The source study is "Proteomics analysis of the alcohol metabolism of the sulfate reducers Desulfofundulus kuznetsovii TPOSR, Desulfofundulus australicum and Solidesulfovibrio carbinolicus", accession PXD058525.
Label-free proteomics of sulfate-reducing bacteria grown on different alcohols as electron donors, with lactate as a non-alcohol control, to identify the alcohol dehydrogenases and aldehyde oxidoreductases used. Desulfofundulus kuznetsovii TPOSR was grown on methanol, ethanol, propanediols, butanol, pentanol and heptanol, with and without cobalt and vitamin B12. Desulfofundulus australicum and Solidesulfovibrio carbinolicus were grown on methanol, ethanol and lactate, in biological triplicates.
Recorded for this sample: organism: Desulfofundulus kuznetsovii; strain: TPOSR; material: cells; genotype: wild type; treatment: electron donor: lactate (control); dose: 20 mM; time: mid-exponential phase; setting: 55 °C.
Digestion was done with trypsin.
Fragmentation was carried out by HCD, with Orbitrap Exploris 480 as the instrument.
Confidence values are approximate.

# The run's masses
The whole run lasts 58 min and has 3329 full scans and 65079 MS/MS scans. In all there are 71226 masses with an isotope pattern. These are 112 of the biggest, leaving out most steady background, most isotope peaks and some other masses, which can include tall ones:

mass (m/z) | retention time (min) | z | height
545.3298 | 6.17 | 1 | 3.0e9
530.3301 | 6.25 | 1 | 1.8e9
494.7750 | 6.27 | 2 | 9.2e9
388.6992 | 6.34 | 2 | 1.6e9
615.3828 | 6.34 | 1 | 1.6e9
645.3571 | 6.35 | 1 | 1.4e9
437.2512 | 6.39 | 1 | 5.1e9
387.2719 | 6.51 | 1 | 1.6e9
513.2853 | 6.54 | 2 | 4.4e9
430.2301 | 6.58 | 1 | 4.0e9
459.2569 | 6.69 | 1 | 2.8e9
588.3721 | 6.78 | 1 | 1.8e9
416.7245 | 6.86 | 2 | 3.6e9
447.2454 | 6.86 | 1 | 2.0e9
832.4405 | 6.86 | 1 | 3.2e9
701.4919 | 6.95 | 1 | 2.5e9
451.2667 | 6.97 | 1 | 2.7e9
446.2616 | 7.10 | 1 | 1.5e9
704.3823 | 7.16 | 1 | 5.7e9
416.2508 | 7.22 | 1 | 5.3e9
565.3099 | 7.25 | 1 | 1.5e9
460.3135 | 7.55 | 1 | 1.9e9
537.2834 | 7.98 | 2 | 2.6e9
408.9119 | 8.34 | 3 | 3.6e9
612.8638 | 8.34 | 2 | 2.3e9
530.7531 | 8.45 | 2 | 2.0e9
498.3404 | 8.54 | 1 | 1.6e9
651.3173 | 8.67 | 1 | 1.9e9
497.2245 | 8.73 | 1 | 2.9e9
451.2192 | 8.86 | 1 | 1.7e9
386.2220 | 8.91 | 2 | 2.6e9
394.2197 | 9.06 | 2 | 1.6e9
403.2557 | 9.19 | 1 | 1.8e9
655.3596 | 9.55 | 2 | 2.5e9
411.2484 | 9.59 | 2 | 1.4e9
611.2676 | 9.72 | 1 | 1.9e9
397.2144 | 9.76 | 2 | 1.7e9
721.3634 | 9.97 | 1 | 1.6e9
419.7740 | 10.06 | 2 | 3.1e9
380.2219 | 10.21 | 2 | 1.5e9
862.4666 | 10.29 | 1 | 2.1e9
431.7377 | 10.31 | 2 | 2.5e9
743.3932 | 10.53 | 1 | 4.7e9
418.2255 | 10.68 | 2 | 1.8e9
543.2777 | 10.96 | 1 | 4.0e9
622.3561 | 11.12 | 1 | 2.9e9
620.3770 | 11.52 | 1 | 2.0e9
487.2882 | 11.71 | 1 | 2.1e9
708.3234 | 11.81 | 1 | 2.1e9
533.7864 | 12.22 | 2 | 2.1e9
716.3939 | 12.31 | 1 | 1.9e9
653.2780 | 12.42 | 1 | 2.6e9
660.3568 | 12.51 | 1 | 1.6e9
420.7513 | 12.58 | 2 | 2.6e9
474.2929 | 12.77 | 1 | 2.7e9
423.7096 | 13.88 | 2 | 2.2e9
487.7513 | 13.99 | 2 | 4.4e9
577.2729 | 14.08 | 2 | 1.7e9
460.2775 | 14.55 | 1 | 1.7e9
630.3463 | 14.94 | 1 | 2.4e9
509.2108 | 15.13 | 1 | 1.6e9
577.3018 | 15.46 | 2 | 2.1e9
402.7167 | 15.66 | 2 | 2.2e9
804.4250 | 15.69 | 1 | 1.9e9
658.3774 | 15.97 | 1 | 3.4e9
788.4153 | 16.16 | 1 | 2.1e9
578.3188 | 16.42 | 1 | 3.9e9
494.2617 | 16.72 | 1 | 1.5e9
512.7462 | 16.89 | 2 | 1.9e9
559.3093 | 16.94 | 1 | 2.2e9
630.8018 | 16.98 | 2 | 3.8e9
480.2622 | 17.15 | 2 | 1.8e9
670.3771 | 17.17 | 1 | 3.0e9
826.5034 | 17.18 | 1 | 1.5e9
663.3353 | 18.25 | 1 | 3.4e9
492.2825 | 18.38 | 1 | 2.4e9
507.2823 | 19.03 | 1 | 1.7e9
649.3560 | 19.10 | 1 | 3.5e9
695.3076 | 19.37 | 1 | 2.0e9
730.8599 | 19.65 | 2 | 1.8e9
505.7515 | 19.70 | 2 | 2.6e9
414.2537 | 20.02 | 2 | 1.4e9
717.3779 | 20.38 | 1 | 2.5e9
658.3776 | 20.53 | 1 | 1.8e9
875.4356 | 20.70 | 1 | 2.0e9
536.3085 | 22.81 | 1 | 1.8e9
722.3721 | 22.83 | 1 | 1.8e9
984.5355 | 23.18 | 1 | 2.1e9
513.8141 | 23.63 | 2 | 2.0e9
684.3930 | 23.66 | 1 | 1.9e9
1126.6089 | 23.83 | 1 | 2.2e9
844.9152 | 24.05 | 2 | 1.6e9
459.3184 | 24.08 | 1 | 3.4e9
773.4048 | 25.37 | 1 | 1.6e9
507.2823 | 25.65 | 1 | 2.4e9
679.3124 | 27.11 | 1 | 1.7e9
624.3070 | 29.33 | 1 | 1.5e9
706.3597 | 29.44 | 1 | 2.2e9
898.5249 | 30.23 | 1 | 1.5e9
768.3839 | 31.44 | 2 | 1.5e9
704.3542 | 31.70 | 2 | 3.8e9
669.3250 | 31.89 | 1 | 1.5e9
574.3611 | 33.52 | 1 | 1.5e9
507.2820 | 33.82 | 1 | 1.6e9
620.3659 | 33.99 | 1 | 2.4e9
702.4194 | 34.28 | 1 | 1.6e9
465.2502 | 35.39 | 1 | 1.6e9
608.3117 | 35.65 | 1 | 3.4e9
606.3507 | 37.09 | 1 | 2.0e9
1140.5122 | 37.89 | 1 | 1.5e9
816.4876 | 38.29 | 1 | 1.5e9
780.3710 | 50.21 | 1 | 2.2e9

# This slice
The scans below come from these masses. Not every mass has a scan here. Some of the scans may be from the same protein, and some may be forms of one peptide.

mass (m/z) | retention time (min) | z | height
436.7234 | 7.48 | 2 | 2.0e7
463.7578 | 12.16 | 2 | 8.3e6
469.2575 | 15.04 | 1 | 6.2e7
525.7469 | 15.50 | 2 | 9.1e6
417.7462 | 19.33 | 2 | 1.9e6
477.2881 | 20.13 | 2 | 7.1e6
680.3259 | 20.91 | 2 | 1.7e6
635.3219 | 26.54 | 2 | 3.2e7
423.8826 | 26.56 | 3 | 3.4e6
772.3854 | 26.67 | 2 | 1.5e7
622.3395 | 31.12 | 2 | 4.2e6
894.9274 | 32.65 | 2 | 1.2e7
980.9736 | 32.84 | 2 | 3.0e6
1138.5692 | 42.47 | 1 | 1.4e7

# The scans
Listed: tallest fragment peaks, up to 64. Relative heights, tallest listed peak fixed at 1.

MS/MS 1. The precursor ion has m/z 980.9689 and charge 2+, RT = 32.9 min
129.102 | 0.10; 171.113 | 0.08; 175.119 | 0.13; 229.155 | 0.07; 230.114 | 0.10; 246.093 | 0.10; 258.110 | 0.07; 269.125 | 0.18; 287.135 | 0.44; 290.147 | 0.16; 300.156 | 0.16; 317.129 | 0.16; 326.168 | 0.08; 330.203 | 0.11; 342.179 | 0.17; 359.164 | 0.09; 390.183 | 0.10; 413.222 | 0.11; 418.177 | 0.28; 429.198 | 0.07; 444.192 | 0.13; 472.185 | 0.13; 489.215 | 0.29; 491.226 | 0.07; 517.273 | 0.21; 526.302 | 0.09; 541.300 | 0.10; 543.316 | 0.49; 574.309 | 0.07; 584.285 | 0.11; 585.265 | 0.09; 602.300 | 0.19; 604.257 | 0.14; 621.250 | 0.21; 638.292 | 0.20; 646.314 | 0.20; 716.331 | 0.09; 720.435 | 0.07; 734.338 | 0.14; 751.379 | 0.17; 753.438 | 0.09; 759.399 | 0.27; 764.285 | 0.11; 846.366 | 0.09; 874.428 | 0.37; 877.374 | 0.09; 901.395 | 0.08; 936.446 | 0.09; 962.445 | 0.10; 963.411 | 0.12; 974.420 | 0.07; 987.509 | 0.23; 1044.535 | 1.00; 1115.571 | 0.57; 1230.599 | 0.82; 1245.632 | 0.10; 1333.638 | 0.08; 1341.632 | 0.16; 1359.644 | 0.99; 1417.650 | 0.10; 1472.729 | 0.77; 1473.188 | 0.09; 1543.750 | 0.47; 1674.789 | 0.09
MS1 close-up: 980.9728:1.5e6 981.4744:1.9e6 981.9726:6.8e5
Sequence: ATNMALEDAGLDLEQVDR
Certainty: very high, 99%
Ions assigned:
ion	m/z
internal GL	171.113
y1+	175.119
internal EQ-CO	230.114
internal NM	246.093
internal EQ	258.110
b3-H2O+	269.125
b3+	287.135
y2+	290.147
internal NMA	317.129
a4+	390.183
b4+	418.177
internal ALED	429.198
b5-NH3+	472.185
b5+	489.215
y4+	517.273
b6-H2O+	584.285
b6-NH3+	585.265
b6+	602.300
y5+	646.314
y6+	759.399
b8+	846.366
y7+	874.428
y17-H2O++	936.446
b10+	974.420
y8+	987.509
y9+	1044.535
y10+	1115.571
y11+	1230.599
y12-H2O+	1341.632
y12+	1359.644
y13+	1472.729
y14+	1543.750
y15+	1674.789

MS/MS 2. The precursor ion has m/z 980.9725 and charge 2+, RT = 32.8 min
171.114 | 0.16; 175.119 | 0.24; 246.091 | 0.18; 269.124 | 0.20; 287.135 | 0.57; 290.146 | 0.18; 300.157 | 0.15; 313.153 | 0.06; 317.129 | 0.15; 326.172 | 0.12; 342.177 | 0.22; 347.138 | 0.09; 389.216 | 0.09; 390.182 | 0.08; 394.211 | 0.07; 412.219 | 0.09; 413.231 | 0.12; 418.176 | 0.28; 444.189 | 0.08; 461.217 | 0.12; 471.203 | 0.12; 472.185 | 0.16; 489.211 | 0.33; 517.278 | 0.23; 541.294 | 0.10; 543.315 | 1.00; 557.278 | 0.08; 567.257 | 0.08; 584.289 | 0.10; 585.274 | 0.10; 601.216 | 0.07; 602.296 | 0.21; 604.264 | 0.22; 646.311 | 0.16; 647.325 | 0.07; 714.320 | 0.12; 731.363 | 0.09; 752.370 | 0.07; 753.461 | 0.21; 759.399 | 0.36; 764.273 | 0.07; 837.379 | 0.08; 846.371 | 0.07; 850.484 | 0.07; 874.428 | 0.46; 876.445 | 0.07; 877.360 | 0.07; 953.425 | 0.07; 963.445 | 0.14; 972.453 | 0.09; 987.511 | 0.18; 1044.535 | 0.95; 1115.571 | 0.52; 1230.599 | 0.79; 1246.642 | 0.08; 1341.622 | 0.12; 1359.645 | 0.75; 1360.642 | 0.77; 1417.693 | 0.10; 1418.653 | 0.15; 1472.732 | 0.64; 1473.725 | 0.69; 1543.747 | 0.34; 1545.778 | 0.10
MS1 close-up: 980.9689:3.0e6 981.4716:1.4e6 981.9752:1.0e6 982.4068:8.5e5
The same precursor as scan 1 and at about the same time. Shared peaks include scan 1's y7+, y8+, y9+, y10+, y11+, y12+, y13+ and y14+.
Sequence: ATNMALEDAGLDLEQVDR
Certainty: very high, 99%
Ions assigned:
ion	m/z
internal GL	171.114
y1+	175.119
internal NM	246.091
b3-H2O+	269.124
b3+	287.135
y2+	290.146
internal NMA	317.129
internal TNM	347.138
y3+	389.216
a4+	390.182
b4+	418.176
a5+	461.217
b5-H2O+	471.203
b5-NH3+	472.185
b5+	489.211
y4+	517.278
b6-H2O+	584.289
b6-NH3+	585.274
b6+	602.296
y5+	646.311
b7-NH3+	714.320
y6+	759.399
b8+	846.371
y7+	874.428
precursor-NH3++	972.453
y8+	987.511
y9+	1044.535
y10+	1115.571
y11+	1230.599
y12-H2O+	1341.622
y12+	1359.645
y12+ iso1	1360.642
y13+	1472.732
y13+ iso1	1473.725
y14+	1543.747

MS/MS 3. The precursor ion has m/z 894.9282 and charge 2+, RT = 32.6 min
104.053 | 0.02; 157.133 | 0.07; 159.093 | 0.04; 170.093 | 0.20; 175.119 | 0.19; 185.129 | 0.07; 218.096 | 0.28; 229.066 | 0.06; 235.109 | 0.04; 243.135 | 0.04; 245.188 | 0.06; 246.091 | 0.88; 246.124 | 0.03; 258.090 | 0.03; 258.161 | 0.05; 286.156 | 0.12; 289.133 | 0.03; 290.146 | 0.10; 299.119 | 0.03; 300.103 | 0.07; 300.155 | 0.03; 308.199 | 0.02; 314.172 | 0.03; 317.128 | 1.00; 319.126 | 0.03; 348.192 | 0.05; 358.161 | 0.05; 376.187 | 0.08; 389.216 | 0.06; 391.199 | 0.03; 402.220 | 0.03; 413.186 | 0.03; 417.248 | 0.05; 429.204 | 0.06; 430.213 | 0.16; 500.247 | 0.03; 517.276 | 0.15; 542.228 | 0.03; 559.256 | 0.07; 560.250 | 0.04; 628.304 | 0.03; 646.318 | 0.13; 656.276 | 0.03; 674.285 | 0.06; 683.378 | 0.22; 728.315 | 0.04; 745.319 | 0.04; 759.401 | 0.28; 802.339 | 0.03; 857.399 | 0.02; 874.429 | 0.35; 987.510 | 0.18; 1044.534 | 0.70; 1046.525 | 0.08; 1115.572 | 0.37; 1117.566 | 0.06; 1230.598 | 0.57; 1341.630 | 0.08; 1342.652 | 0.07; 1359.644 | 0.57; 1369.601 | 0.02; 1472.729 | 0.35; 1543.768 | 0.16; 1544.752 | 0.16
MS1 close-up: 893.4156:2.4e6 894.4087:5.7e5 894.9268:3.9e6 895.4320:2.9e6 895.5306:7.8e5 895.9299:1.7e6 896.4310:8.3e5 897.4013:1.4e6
Compared with scan 1, the neutral mass is about 172.08 Da lighter. Shared peaks include that scan's y7+, y8+, y9+, y10+, y11+, y12+, y13+ and y14+. Moved by the same mass: scan 1's b4+ to 246.091 (b2+ here), b5+ to 317.128 (b3+ here), b6+ to 430.213 (b4+ here), b8+ to 674.285 (b6+ here), b10+ to 802.339 (b8+ here).
Sequence: NMALEDAGLDLEQVDR
Certainty: very high, 99%
Ions assigned:
ion	m/z
immonium M	104.053
internal AL-CO	157.133
y1+	175.119
internal AL	185.129
a2+	218.096
b2-NH3+	229.066
internal LE	243.135
b2+	246.091
a3+	289.133
y2+	290.146
b3-H2O+	299.119
b3-NH3+	300.103
internal ALE	314.172
b3+	317.128
internal LED	358.161
y3+	389.216
a4+	402.220
b4-NH3+	413.186
b4+	430.213
y4-NH3+	500.247
y4+	517.276
b5-NH3+	542.228
b5+	559.256
y5-H2O+	628.304
y5+	646.318
b6-H2O+	656.276
b6+	674.285
b7+	745.319
y6+	759.401
b8+	802.339
y7-NH3+	857.399
y7+	874.429
y8+	987.510
y9+	1044.534
y10+	1115.572
y11+	1230.598
y12-H2O+	1341.630
y12+	1359.644
y13+	1472.729
y14+	1543.768

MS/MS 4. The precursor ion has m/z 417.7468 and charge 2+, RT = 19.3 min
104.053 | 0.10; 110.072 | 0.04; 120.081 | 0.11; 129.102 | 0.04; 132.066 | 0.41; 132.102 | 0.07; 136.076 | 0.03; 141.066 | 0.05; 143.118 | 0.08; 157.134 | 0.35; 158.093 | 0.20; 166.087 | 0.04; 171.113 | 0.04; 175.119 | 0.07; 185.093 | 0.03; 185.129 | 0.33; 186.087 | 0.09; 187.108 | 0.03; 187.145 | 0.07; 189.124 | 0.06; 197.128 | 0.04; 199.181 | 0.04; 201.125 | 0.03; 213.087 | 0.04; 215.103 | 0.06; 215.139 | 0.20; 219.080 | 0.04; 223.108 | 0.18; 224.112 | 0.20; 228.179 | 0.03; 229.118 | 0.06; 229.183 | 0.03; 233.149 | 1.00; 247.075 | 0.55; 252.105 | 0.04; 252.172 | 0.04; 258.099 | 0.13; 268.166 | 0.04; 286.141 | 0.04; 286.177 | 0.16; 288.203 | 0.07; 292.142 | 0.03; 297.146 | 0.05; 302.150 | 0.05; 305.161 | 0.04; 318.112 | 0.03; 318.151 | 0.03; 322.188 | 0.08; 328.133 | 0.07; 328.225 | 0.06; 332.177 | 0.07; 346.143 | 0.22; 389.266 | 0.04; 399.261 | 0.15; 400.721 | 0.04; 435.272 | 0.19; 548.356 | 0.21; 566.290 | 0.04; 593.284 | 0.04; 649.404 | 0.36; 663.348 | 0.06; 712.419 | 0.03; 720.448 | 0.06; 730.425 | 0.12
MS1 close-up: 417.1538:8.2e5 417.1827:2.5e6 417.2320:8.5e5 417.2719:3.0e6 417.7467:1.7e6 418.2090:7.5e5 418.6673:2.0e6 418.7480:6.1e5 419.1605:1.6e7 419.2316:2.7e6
Sequence: NATLIFR
Certainty: moderate, 80%
Competing matches: NATLLFR [very low, 20%]
Ions assigned for the first candidate:
ion	m/z
immonium F	120.081
a2+	158.093
y1+	175.119
b2+	186.087
y2-NH3+	305.161
y2+	322.188
y3+	435.272
y4+	548.356
y5+	649.404
y6+	720.448

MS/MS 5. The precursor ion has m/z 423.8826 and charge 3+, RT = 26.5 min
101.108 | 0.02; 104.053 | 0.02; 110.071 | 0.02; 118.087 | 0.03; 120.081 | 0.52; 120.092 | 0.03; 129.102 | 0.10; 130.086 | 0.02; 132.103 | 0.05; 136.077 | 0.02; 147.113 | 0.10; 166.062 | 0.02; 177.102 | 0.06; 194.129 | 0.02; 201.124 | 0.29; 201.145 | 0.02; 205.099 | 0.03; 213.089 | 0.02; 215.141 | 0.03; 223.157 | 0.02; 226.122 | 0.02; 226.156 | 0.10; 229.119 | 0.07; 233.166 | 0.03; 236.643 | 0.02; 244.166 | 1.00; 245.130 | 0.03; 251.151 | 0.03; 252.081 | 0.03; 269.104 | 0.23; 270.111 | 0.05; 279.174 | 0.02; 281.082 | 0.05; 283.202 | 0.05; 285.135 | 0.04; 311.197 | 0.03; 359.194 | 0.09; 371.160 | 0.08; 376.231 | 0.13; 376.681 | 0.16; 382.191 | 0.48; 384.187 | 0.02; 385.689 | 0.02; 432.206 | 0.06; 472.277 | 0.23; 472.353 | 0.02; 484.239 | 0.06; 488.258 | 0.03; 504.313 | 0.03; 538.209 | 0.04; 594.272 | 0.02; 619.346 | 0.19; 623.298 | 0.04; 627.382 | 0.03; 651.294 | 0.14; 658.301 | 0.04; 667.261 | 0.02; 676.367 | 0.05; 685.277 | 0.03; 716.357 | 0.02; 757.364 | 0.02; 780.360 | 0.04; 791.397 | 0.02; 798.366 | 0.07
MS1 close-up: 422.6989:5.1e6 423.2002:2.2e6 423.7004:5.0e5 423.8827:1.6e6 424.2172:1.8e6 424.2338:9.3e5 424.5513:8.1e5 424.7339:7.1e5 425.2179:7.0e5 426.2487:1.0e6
Sequence: MHIPDGFLDPK
Certainty: very high, 99%
Ions assigned:
ion	m/z
immonium K	101.108
immonium M	104.053
immonium H	110.071
immonium F	120.081
y1-H2O+	129.102
y1-NH3+	130.086
y1+	147.113
internal GF-CO	177.102
internal LD-CO	201.124
internal GF	205.099
internal PD	213.089
internal HI-CO	223.157
y2-H2O+	226.156
internal LD	229.119
y4++	236.643
y2+	244.166
internal HI	251.151
b2+	269.104
internal PDG	270.111
y3+	359.194
b3+	382.191
y4+	472.277
b5+	594.272
y5+	619.346
a6+	623.298
b6+	651.294
y6+	676.367
y7+	791.397
b7+	798.366

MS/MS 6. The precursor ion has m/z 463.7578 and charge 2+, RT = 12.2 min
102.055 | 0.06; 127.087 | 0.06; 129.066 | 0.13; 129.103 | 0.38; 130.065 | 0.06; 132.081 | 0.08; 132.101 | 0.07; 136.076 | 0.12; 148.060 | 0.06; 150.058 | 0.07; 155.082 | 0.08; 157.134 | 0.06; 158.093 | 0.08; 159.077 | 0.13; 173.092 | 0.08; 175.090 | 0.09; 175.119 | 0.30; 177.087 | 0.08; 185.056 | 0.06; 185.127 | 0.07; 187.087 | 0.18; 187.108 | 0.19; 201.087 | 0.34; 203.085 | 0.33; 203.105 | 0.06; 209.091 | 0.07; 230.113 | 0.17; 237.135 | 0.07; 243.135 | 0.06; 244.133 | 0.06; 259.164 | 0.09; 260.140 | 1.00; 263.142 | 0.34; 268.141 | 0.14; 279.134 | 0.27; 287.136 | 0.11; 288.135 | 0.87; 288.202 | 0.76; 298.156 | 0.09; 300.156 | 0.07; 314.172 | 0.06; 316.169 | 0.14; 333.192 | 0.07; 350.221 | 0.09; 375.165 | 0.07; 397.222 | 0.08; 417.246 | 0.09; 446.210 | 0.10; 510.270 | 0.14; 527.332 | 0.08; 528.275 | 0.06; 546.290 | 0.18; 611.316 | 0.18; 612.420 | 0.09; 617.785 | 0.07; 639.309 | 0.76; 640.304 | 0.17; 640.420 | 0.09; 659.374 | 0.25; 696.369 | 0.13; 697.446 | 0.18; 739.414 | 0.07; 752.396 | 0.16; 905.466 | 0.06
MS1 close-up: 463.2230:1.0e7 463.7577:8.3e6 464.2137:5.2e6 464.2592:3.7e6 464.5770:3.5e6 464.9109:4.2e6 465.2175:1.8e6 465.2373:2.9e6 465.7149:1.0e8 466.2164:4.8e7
Sequence: [Gln->pyro-Glu]-QRIEELR
Certainty: high, 85%
Ions assigned:
ion	m/z
immonium E	102.055
y1-NH3+	158.093
y1+	175.119
b2+	268.141
y2+	288.202
y3+	417.246
b4+	510.270
y4-H2O+	528.275
y4+	546.290
a5+	611.316
b5+	639.309
y5+	659.374
b6+	752.396

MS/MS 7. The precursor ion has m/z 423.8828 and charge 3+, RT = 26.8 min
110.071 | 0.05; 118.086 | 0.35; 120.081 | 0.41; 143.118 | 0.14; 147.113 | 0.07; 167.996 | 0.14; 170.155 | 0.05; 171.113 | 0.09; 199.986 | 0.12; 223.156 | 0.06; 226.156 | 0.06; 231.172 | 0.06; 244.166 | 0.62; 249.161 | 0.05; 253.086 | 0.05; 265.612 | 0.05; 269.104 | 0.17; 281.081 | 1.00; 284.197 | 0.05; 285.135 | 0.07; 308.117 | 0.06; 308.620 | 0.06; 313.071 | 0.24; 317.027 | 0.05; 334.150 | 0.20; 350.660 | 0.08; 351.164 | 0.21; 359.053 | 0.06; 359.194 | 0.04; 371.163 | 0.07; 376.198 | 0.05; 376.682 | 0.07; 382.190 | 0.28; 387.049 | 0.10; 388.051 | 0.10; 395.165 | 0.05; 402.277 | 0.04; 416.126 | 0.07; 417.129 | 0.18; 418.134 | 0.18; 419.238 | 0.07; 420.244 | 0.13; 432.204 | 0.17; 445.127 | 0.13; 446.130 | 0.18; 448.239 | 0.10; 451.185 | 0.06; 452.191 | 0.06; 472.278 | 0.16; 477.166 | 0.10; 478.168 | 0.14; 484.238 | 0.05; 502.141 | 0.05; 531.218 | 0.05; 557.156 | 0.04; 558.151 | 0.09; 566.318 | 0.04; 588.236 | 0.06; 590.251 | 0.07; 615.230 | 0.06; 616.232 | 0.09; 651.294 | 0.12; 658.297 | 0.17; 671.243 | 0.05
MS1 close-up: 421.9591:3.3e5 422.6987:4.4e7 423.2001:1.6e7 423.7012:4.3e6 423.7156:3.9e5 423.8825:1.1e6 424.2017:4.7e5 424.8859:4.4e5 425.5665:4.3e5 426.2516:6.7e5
The same precursor as scan 5 and at about the same time. Shared peaks include scan 5's b2+, b3+, b6+, y1+, y2+, y3+ and y4+.
Sequence: MHIPDGFLDPK
Certainty: very high, 99%
Ions assigned:
ion	m/z
immonium H	110.071
immonium F	120.081
y1+	147.113
y2-H2O+	226.156
y2+	244.166
b2+	269.104
y3+	359.194
b3+	382.190
y4+	472.278
b6+	651.294

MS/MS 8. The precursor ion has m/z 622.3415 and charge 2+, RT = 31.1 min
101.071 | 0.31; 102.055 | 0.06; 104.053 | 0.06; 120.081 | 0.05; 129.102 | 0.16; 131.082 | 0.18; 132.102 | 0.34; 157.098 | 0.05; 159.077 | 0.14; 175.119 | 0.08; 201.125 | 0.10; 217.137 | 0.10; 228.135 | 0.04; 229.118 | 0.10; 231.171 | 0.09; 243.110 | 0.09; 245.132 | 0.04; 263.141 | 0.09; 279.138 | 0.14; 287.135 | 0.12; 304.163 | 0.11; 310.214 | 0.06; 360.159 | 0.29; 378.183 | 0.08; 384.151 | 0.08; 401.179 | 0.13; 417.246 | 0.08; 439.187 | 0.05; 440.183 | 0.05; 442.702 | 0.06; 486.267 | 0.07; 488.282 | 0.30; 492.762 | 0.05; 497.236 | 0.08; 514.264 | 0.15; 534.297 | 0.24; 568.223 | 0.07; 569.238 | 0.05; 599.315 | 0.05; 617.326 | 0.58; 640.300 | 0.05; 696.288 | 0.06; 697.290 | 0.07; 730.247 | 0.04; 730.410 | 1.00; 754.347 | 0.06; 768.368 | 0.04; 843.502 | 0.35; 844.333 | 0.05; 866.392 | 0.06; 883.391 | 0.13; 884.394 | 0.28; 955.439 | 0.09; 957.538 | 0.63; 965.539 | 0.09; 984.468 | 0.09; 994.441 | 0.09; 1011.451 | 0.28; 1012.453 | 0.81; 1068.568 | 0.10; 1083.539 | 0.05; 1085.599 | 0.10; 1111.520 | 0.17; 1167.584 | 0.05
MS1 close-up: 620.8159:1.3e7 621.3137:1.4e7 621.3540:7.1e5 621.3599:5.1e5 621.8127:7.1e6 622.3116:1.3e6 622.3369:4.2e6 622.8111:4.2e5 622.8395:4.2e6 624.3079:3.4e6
Sequence: SAQNLLEAIER
Certainty: high, 90%
Ions assigned:
ion	m/z
immonium Q	101.071
immonium E	102.055
a2+	131.082
b2+	159.077
y1+	175.119
internal NL	228.135
internal QN	243.110
b3+	287.135
y2+	304.163
b4-NH3+	384.151
b4+	401.179
y3+	417.246
a5+	486.267
y4+	488.282
b5-NH3+	497.236
b5+	514.264
y9-H2O++	534.297
y5-H2O+	599.315
y5+	617.326
y6+	730.410
y7+	843.502
y8+	957.538
y9-NH3+	1068.568
y9+	1085.599

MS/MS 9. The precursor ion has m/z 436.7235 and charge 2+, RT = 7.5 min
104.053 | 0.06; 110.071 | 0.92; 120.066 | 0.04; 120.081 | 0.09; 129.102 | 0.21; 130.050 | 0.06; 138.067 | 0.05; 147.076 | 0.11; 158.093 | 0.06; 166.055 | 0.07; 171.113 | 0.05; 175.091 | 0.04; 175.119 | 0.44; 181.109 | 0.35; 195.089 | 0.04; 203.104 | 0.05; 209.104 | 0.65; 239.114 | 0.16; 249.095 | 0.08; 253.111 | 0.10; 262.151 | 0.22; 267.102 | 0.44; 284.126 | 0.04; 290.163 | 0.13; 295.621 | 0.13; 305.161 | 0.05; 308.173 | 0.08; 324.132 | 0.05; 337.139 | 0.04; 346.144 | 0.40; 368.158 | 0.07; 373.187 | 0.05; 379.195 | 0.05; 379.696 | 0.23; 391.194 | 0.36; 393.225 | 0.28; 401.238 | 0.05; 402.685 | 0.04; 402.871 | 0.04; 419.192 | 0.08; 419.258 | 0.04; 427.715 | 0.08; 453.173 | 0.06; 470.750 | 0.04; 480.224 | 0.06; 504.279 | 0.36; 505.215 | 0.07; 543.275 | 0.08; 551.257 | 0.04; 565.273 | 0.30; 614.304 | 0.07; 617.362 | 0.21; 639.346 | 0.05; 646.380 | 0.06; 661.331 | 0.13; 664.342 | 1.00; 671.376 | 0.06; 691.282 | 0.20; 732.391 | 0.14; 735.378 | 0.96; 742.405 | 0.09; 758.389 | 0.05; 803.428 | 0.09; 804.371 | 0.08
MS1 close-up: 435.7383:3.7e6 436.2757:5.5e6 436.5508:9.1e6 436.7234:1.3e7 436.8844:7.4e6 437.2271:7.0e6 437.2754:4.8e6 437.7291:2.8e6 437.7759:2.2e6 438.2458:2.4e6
Sequence: HAVGDAFR
Certainty: very high, 99%
Ions assigned:
ion	m/z
immonium H	110.071
immonium F	120.081
y1-NH3+	158.093
internal AV	171.113
y1+	175.119
a2+	181.109
b2+	209.104
b3-H2O+	290.163
y2-NH3+	305.161
b3+	308.173
y3+	393.225
precursor-H2O++	427.715
b5+	480.224
b6+	551.257
y5+	565.273
y6+	664.342
y7+	735.378

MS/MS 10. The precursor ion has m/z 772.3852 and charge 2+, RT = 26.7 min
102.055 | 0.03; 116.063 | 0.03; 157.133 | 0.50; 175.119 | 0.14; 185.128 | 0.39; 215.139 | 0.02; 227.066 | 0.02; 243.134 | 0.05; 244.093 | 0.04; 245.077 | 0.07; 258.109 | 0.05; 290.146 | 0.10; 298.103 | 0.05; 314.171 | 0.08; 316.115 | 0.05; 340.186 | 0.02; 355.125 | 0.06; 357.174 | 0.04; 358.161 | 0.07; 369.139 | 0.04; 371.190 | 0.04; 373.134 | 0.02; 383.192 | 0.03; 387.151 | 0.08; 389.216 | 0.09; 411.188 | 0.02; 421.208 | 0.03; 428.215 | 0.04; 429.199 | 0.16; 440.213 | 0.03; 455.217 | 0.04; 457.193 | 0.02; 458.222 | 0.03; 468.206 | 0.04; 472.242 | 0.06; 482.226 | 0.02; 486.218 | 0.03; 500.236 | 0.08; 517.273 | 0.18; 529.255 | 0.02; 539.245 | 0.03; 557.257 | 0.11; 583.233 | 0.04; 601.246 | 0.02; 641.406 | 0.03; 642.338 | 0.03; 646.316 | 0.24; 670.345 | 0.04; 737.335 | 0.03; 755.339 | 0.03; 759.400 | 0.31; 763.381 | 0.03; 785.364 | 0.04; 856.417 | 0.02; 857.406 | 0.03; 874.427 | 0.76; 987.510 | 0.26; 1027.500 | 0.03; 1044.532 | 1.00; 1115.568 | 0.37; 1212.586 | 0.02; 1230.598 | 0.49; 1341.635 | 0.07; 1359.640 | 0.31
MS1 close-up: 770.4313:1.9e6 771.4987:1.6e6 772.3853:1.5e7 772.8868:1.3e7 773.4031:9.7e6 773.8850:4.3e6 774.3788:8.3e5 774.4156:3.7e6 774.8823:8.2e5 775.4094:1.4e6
Compared with scan 3, this peptide measures about 245.09 Da lighter. Recurring here: that scan's y5+, y6+, y7+, y8+, y9+, y10+, y11+ and y12+. Moved by the same mass: scan 3's b4+ to 185.128 (b2+ here), b5+ to 314.171 (b3+ here), b6+ to 429.199 (b4+ here), b7+ to 500.236 (b5+ here), b8+ to 557.257 (b6+ here).
Sequence: ALEDAGLDLEQVDR
Certainty: very high, 99%
Ions assigned:
ion	m/z
immonium E	102.055
a2+	157.133
y1+	175.119
b2+	185.128
internal LE-CO	215.139
internal ED-H2O	227.066
internal LE	243.134
internal DAG	244.093
internal ED	245.077
internal EQ	258.109
y2+	290.146
internal EDA-H2O	298.103
b3+	314.171
internal EDA	316.115
internal EQV	357.174
internal LED	358.161
internal LEQ	371.190
internal EDAG	373.134
y3+	389.216
b4-H2O+	411.188
b4+	429.199
a5+	472.242
b5-H2O+	482.226
internal DLEQ	486.218
b5+	500.236
y4+	517.273
b6-H2O+	539.245
b6+	557.257
y5+	646.316
b7+	670.345
y6+	759.400
precursor-H2O++	763.381
b8+	785.364
y7-H2O+	856.417
y7-NH3+	857.406
y7+	874.427
y8+	987.510
b10+	1027.500
y9+	1044.532
y10+	1115.568
y11-H2O+	1212.586
y11+	1230.598
y12-H2O+	1341.635
y12+	1359.640

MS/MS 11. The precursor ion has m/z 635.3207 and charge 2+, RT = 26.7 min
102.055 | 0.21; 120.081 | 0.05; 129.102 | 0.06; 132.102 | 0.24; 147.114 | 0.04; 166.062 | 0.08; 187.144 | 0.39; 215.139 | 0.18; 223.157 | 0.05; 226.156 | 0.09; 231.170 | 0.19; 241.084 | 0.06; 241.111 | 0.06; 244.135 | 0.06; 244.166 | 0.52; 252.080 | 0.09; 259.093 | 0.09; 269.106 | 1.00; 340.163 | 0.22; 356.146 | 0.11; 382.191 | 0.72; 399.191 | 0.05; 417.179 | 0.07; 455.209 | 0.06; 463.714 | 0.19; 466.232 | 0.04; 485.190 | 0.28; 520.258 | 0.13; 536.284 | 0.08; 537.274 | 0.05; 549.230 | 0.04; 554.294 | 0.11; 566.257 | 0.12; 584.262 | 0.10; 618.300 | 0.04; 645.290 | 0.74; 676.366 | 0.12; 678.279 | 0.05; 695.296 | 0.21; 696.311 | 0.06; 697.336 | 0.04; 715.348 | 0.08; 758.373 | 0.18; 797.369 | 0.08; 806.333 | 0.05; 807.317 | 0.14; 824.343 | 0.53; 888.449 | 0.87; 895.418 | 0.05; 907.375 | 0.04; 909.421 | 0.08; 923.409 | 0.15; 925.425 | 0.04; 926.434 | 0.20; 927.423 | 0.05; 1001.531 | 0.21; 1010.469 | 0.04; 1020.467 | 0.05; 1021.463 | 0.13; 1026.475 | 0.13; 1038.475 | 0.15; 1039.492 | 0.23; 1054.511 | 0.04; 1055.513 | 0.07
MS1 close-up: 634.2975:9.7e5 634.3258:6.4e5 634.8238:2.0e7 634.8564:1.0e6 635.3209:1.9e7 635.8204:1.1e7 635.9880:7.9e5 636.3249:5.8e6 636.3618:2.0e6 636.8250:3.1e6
Same neutral mass as scan 7, at another charge and at about the same time. Recurring here: that scan's b2+, b3+, y1+ and y2+.
Sequence: MHIPDGFLDPK
Certainty: very high, 98%
Ions assigned:
ion	m/z
immonium F	120.081
y1-H2O+	129.102
y1+	147.114
y2-H2O+	226.156
a2+	241.111
y2+	244.166
b2+	269.106
b3+	382.191
internal PDGF	417.179
internal PDGFLD	645.290
y6+	676.366
y8+	888.449
y9+	1001.531
b9+	1026.475

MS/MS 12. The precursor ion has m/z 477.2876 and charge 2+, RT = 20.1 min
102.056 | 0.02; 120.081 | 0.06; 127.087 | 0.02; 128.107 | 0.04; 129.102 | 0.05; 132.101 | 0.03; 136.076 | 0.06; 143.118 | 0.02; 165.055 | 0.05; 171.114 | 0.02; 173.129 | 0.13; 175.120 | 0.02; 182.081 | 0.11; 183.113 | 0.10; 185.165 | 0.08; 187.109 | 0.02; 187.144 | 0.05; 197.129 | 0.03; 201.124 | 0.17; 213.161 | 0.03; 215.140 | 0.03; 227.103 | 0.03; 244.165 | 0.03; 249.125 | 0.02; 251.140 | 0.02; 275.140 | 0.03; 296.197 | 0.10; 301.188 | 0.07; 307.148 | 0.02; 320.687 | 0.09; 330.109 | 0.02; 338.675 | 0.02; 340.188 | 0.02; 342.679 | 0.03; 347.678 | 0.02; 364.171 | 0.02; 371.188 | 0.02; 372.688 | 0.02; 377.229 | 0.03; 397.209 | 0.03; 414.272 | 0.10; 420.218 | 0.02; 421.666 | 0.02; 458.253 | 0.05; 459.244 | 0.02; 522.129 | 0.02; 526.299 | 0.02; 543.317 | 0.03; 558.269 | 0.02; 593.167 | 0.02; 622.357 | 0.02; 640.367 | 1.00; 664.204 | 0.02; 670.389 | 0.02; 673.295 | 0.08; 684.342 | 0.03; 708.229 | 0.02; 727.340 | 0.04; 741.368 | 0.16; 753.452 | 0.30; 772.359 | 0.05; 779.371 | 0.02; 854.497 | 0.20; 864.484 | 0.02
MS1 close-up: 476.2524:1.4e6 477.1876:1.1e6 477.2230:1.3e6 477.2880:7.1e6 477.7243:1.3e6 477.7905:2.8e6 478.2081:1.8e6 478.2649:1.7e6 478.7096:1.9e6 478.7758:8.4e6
Sequence: VTIPEIGPK
Certainty: very high, 99%
Ions assigned:
ion	m/z
immonium E	102.056
y1-H2O+	129.102
internal IG-CO	143.118
internal IG	171.114
a2+	173.129
b2-H2O+	183.113
internal TI-CO	187.144
internal TI-H2O	197.129
b2+	201.124
internal TI	215.140
internal PE	227.103
y2+	244.165
b3-H2O+	296.197
y3+	301.188
y6++	320.687
internal IPE	340.188
y7++	377.229
internal PEIG	397.209
y4+	414.272
y5+	543.317
y6-H2O+	622.357
y6+	640.367
y7+	753.452
y8+	854.497

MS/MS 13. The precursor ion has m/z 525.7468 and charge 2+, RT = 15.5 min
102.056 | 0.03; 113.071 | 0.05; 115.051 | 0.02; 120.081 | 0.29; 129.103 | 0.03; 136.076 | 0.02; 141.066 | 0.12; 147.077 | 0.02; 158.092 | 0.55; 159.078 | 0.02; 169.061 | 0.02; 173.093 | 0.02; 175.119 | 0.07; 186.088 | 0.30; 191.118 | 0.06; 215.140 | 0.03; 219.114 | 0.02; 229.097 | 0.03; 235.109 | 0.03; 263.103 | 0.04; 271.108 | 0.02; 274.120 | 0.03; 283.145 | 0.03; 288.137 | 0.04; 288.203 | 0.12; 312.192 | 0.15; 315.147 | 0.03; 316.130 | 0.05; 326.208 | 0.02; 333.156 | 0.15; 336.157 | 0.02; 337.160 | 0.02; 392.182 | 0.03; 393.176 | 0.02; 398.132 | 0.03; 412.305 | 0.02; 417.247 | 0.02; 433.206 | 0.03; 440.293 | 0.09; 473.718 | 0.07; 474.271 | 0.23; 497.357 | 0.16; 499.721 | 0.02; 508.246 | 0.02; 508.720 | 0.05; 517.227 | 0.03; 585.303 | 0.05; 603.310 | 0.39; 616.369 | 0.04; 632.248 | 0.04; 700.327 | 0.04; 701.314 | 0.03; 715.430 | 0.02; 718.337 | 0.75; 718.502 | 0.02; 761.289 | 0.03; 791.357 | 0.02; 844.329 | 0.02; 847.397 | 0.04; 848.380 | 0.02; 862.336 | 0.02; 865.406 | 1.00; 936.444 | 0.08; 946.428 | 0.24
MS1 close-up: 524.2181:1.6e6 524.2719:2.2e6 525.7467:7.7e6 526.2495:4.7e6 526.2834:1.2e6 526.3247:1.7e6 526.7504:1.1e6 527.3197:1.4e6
Sequence: NAFDEGELR
Certainty: very high, 99%
Ions assigned:
ion	m/z
immonium E	102.056
immonium F	120.081
a2+	158.092
b2-NH3+	169.061
y1+	175.119
b2+	186.088
internal AF-CO	191.118
internal AF	219.114
internal FD-CO	235.109
internal FD	263.103
y2+	288.203
b3-H2O+	315.147
b3-NH3+	316.130
b3+	333.156
y3+	417.247
y7++	433.206
y4+	474.271
y5-H2O+	585.303
y5+	603.310
y6-H2O+	700.327
y6-NH3+	701.314
y6+	718.337
y7-H2O+	847.397
y7-NH3+	848.380
y7+	865.406
y8+	936.444

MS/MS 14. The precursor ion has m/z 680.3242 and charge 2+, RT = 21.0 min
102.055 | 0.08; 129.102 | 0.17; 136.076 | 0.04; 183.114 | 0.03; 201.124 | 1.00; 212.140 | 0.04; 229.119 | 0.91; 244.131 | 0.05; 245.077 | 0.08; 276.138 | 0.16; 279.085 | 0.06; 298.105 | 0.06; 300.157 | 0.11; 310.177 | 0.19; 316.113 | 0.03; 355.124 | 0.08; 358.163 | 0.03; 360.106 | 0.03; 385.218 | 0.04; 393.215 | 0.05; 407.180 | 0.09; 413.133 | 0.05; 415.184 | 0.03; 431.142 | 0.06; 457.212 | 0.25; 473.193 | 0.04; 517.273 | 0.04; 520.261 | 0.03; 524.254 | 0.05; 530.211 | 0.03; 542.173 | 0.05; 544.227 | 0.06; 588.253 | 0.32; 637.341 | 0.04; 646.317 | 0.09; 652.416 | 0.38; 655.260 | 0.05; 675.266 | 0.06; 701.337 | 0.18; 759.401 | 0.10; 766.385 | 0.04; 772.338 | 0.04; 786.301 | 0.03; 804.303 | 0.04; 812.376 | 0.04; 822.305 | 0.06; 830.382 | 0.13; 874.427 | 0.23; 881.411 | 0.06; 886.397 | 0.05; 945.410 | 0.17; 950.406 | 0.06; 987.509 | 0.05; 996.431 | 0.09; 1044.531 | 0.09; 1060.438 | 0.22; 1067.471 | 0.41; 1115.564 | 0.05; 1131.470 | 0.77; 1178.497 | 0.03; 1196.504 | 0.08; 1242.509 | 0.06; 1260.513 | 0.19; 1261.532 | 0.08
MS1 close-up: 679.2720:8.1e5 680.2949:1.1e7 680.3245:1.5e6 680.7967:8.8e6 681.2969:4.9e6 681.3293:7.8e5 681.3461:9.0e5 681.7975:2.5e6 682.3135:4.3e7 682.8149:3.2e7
Relative to scan 10, the neutral mass is about 184.12 Da lighter. Recurring here: that scan's y4+, y5+, y6+, y7+, y8+, y9+ and y10+. Shifted by that mass: that scan's b4+ to 245.077 (b2+ here), b5+ to 316.113 (b3+ here).
Sequence: EDAGLDLEQVDR
Certainty: high, 90%
Ions assigned:
ion	m/z
a1+	102.055
b2+	245.077
b3-H2O+	298.105
b3+	316.113
b4-H2O+	355.124
y4+	517.273
y5+	646.317
y6+	759.401
y7+	874.427
y8+	987.509
y9+	1044.531
y10+	1115.564

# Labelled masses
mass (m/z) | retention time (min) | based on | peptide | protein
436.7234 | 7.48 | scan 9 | HAVGDAFR | 3-oxoacyl-[acyl-carrier-protein] synthase 2 (A0A1M6EKQ5)
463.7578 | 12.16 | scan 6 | [Gln->pyro-Glu]-QRIEELR | ligA
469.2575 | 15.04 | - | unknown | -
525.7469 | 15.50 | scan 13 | NAFDEGELR | ligA
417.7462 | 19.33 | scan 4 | NATLIFR (I or L uncertain) | 3-oxoacyl-[acyl-carrier-protein] synthase 2 (A0A1M6EKQ5)
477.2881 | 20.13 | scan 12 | VTIPEIGPK | ligA
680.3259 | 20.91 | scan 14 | EDAGLDLEQVDR | 3-oxoacyl-[acyl-carrier-protein] synthase 2 (A0A1M6EKQ5)
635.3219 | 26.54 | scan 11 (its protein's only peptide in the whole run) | MHIPDGFLDPK | Cobalt/nickel transport system permease protein (A0A1M6HA50) (rests on one peptide)
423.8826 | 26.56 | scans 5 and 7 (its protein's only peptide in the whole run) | MHIPDGFLDPK | Cobalt/nickel transport system permease protein (A0A1M6HA50) (rests on one peptide)
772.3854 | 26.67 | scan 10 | ALEDAGLDLEQVDR | 3-oxoacyl-[acyl-carrier-protein] synthase 2 (A0A1M6EKQ5)
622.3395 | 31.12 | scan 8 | SAQNLLEAIER | ligA
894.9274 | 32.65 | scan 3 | NMALEDAGLDLEQVDR | 3-oxoacyl-[acyl-carrier-protein] synthase 2 (A0A1M6EKQ5)
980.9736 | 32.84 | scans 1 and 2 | ATNMALEDAGLDLEQVDR | 3-oxoacyl-[acyl-carrier-protein] synthase 2 (A0A1M6EKQ5)
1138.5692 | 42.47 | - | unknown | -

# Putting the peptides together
- Scans 1, 2, 3, 4, 9, 10 and 14: 6 peptides of 3-oxoacyl-[acyl-carrier-protein] synthase 2 (SAMN02745219_01232, A0A1M6EKQ5, Desulfofundulus thermosubterraneus). These scans cover residues 80-97, 168-175 and 403-409 of its 411 residues.
- Scans 6, 8, 12 and 13: 4 peptides of DNA ligase (ligA, A0A1M6IUE0, Desulfofundulus thermosubterraneus). These scans cover residues 10-16, 88-96, 491-501 and 546-554 of its 668 residues.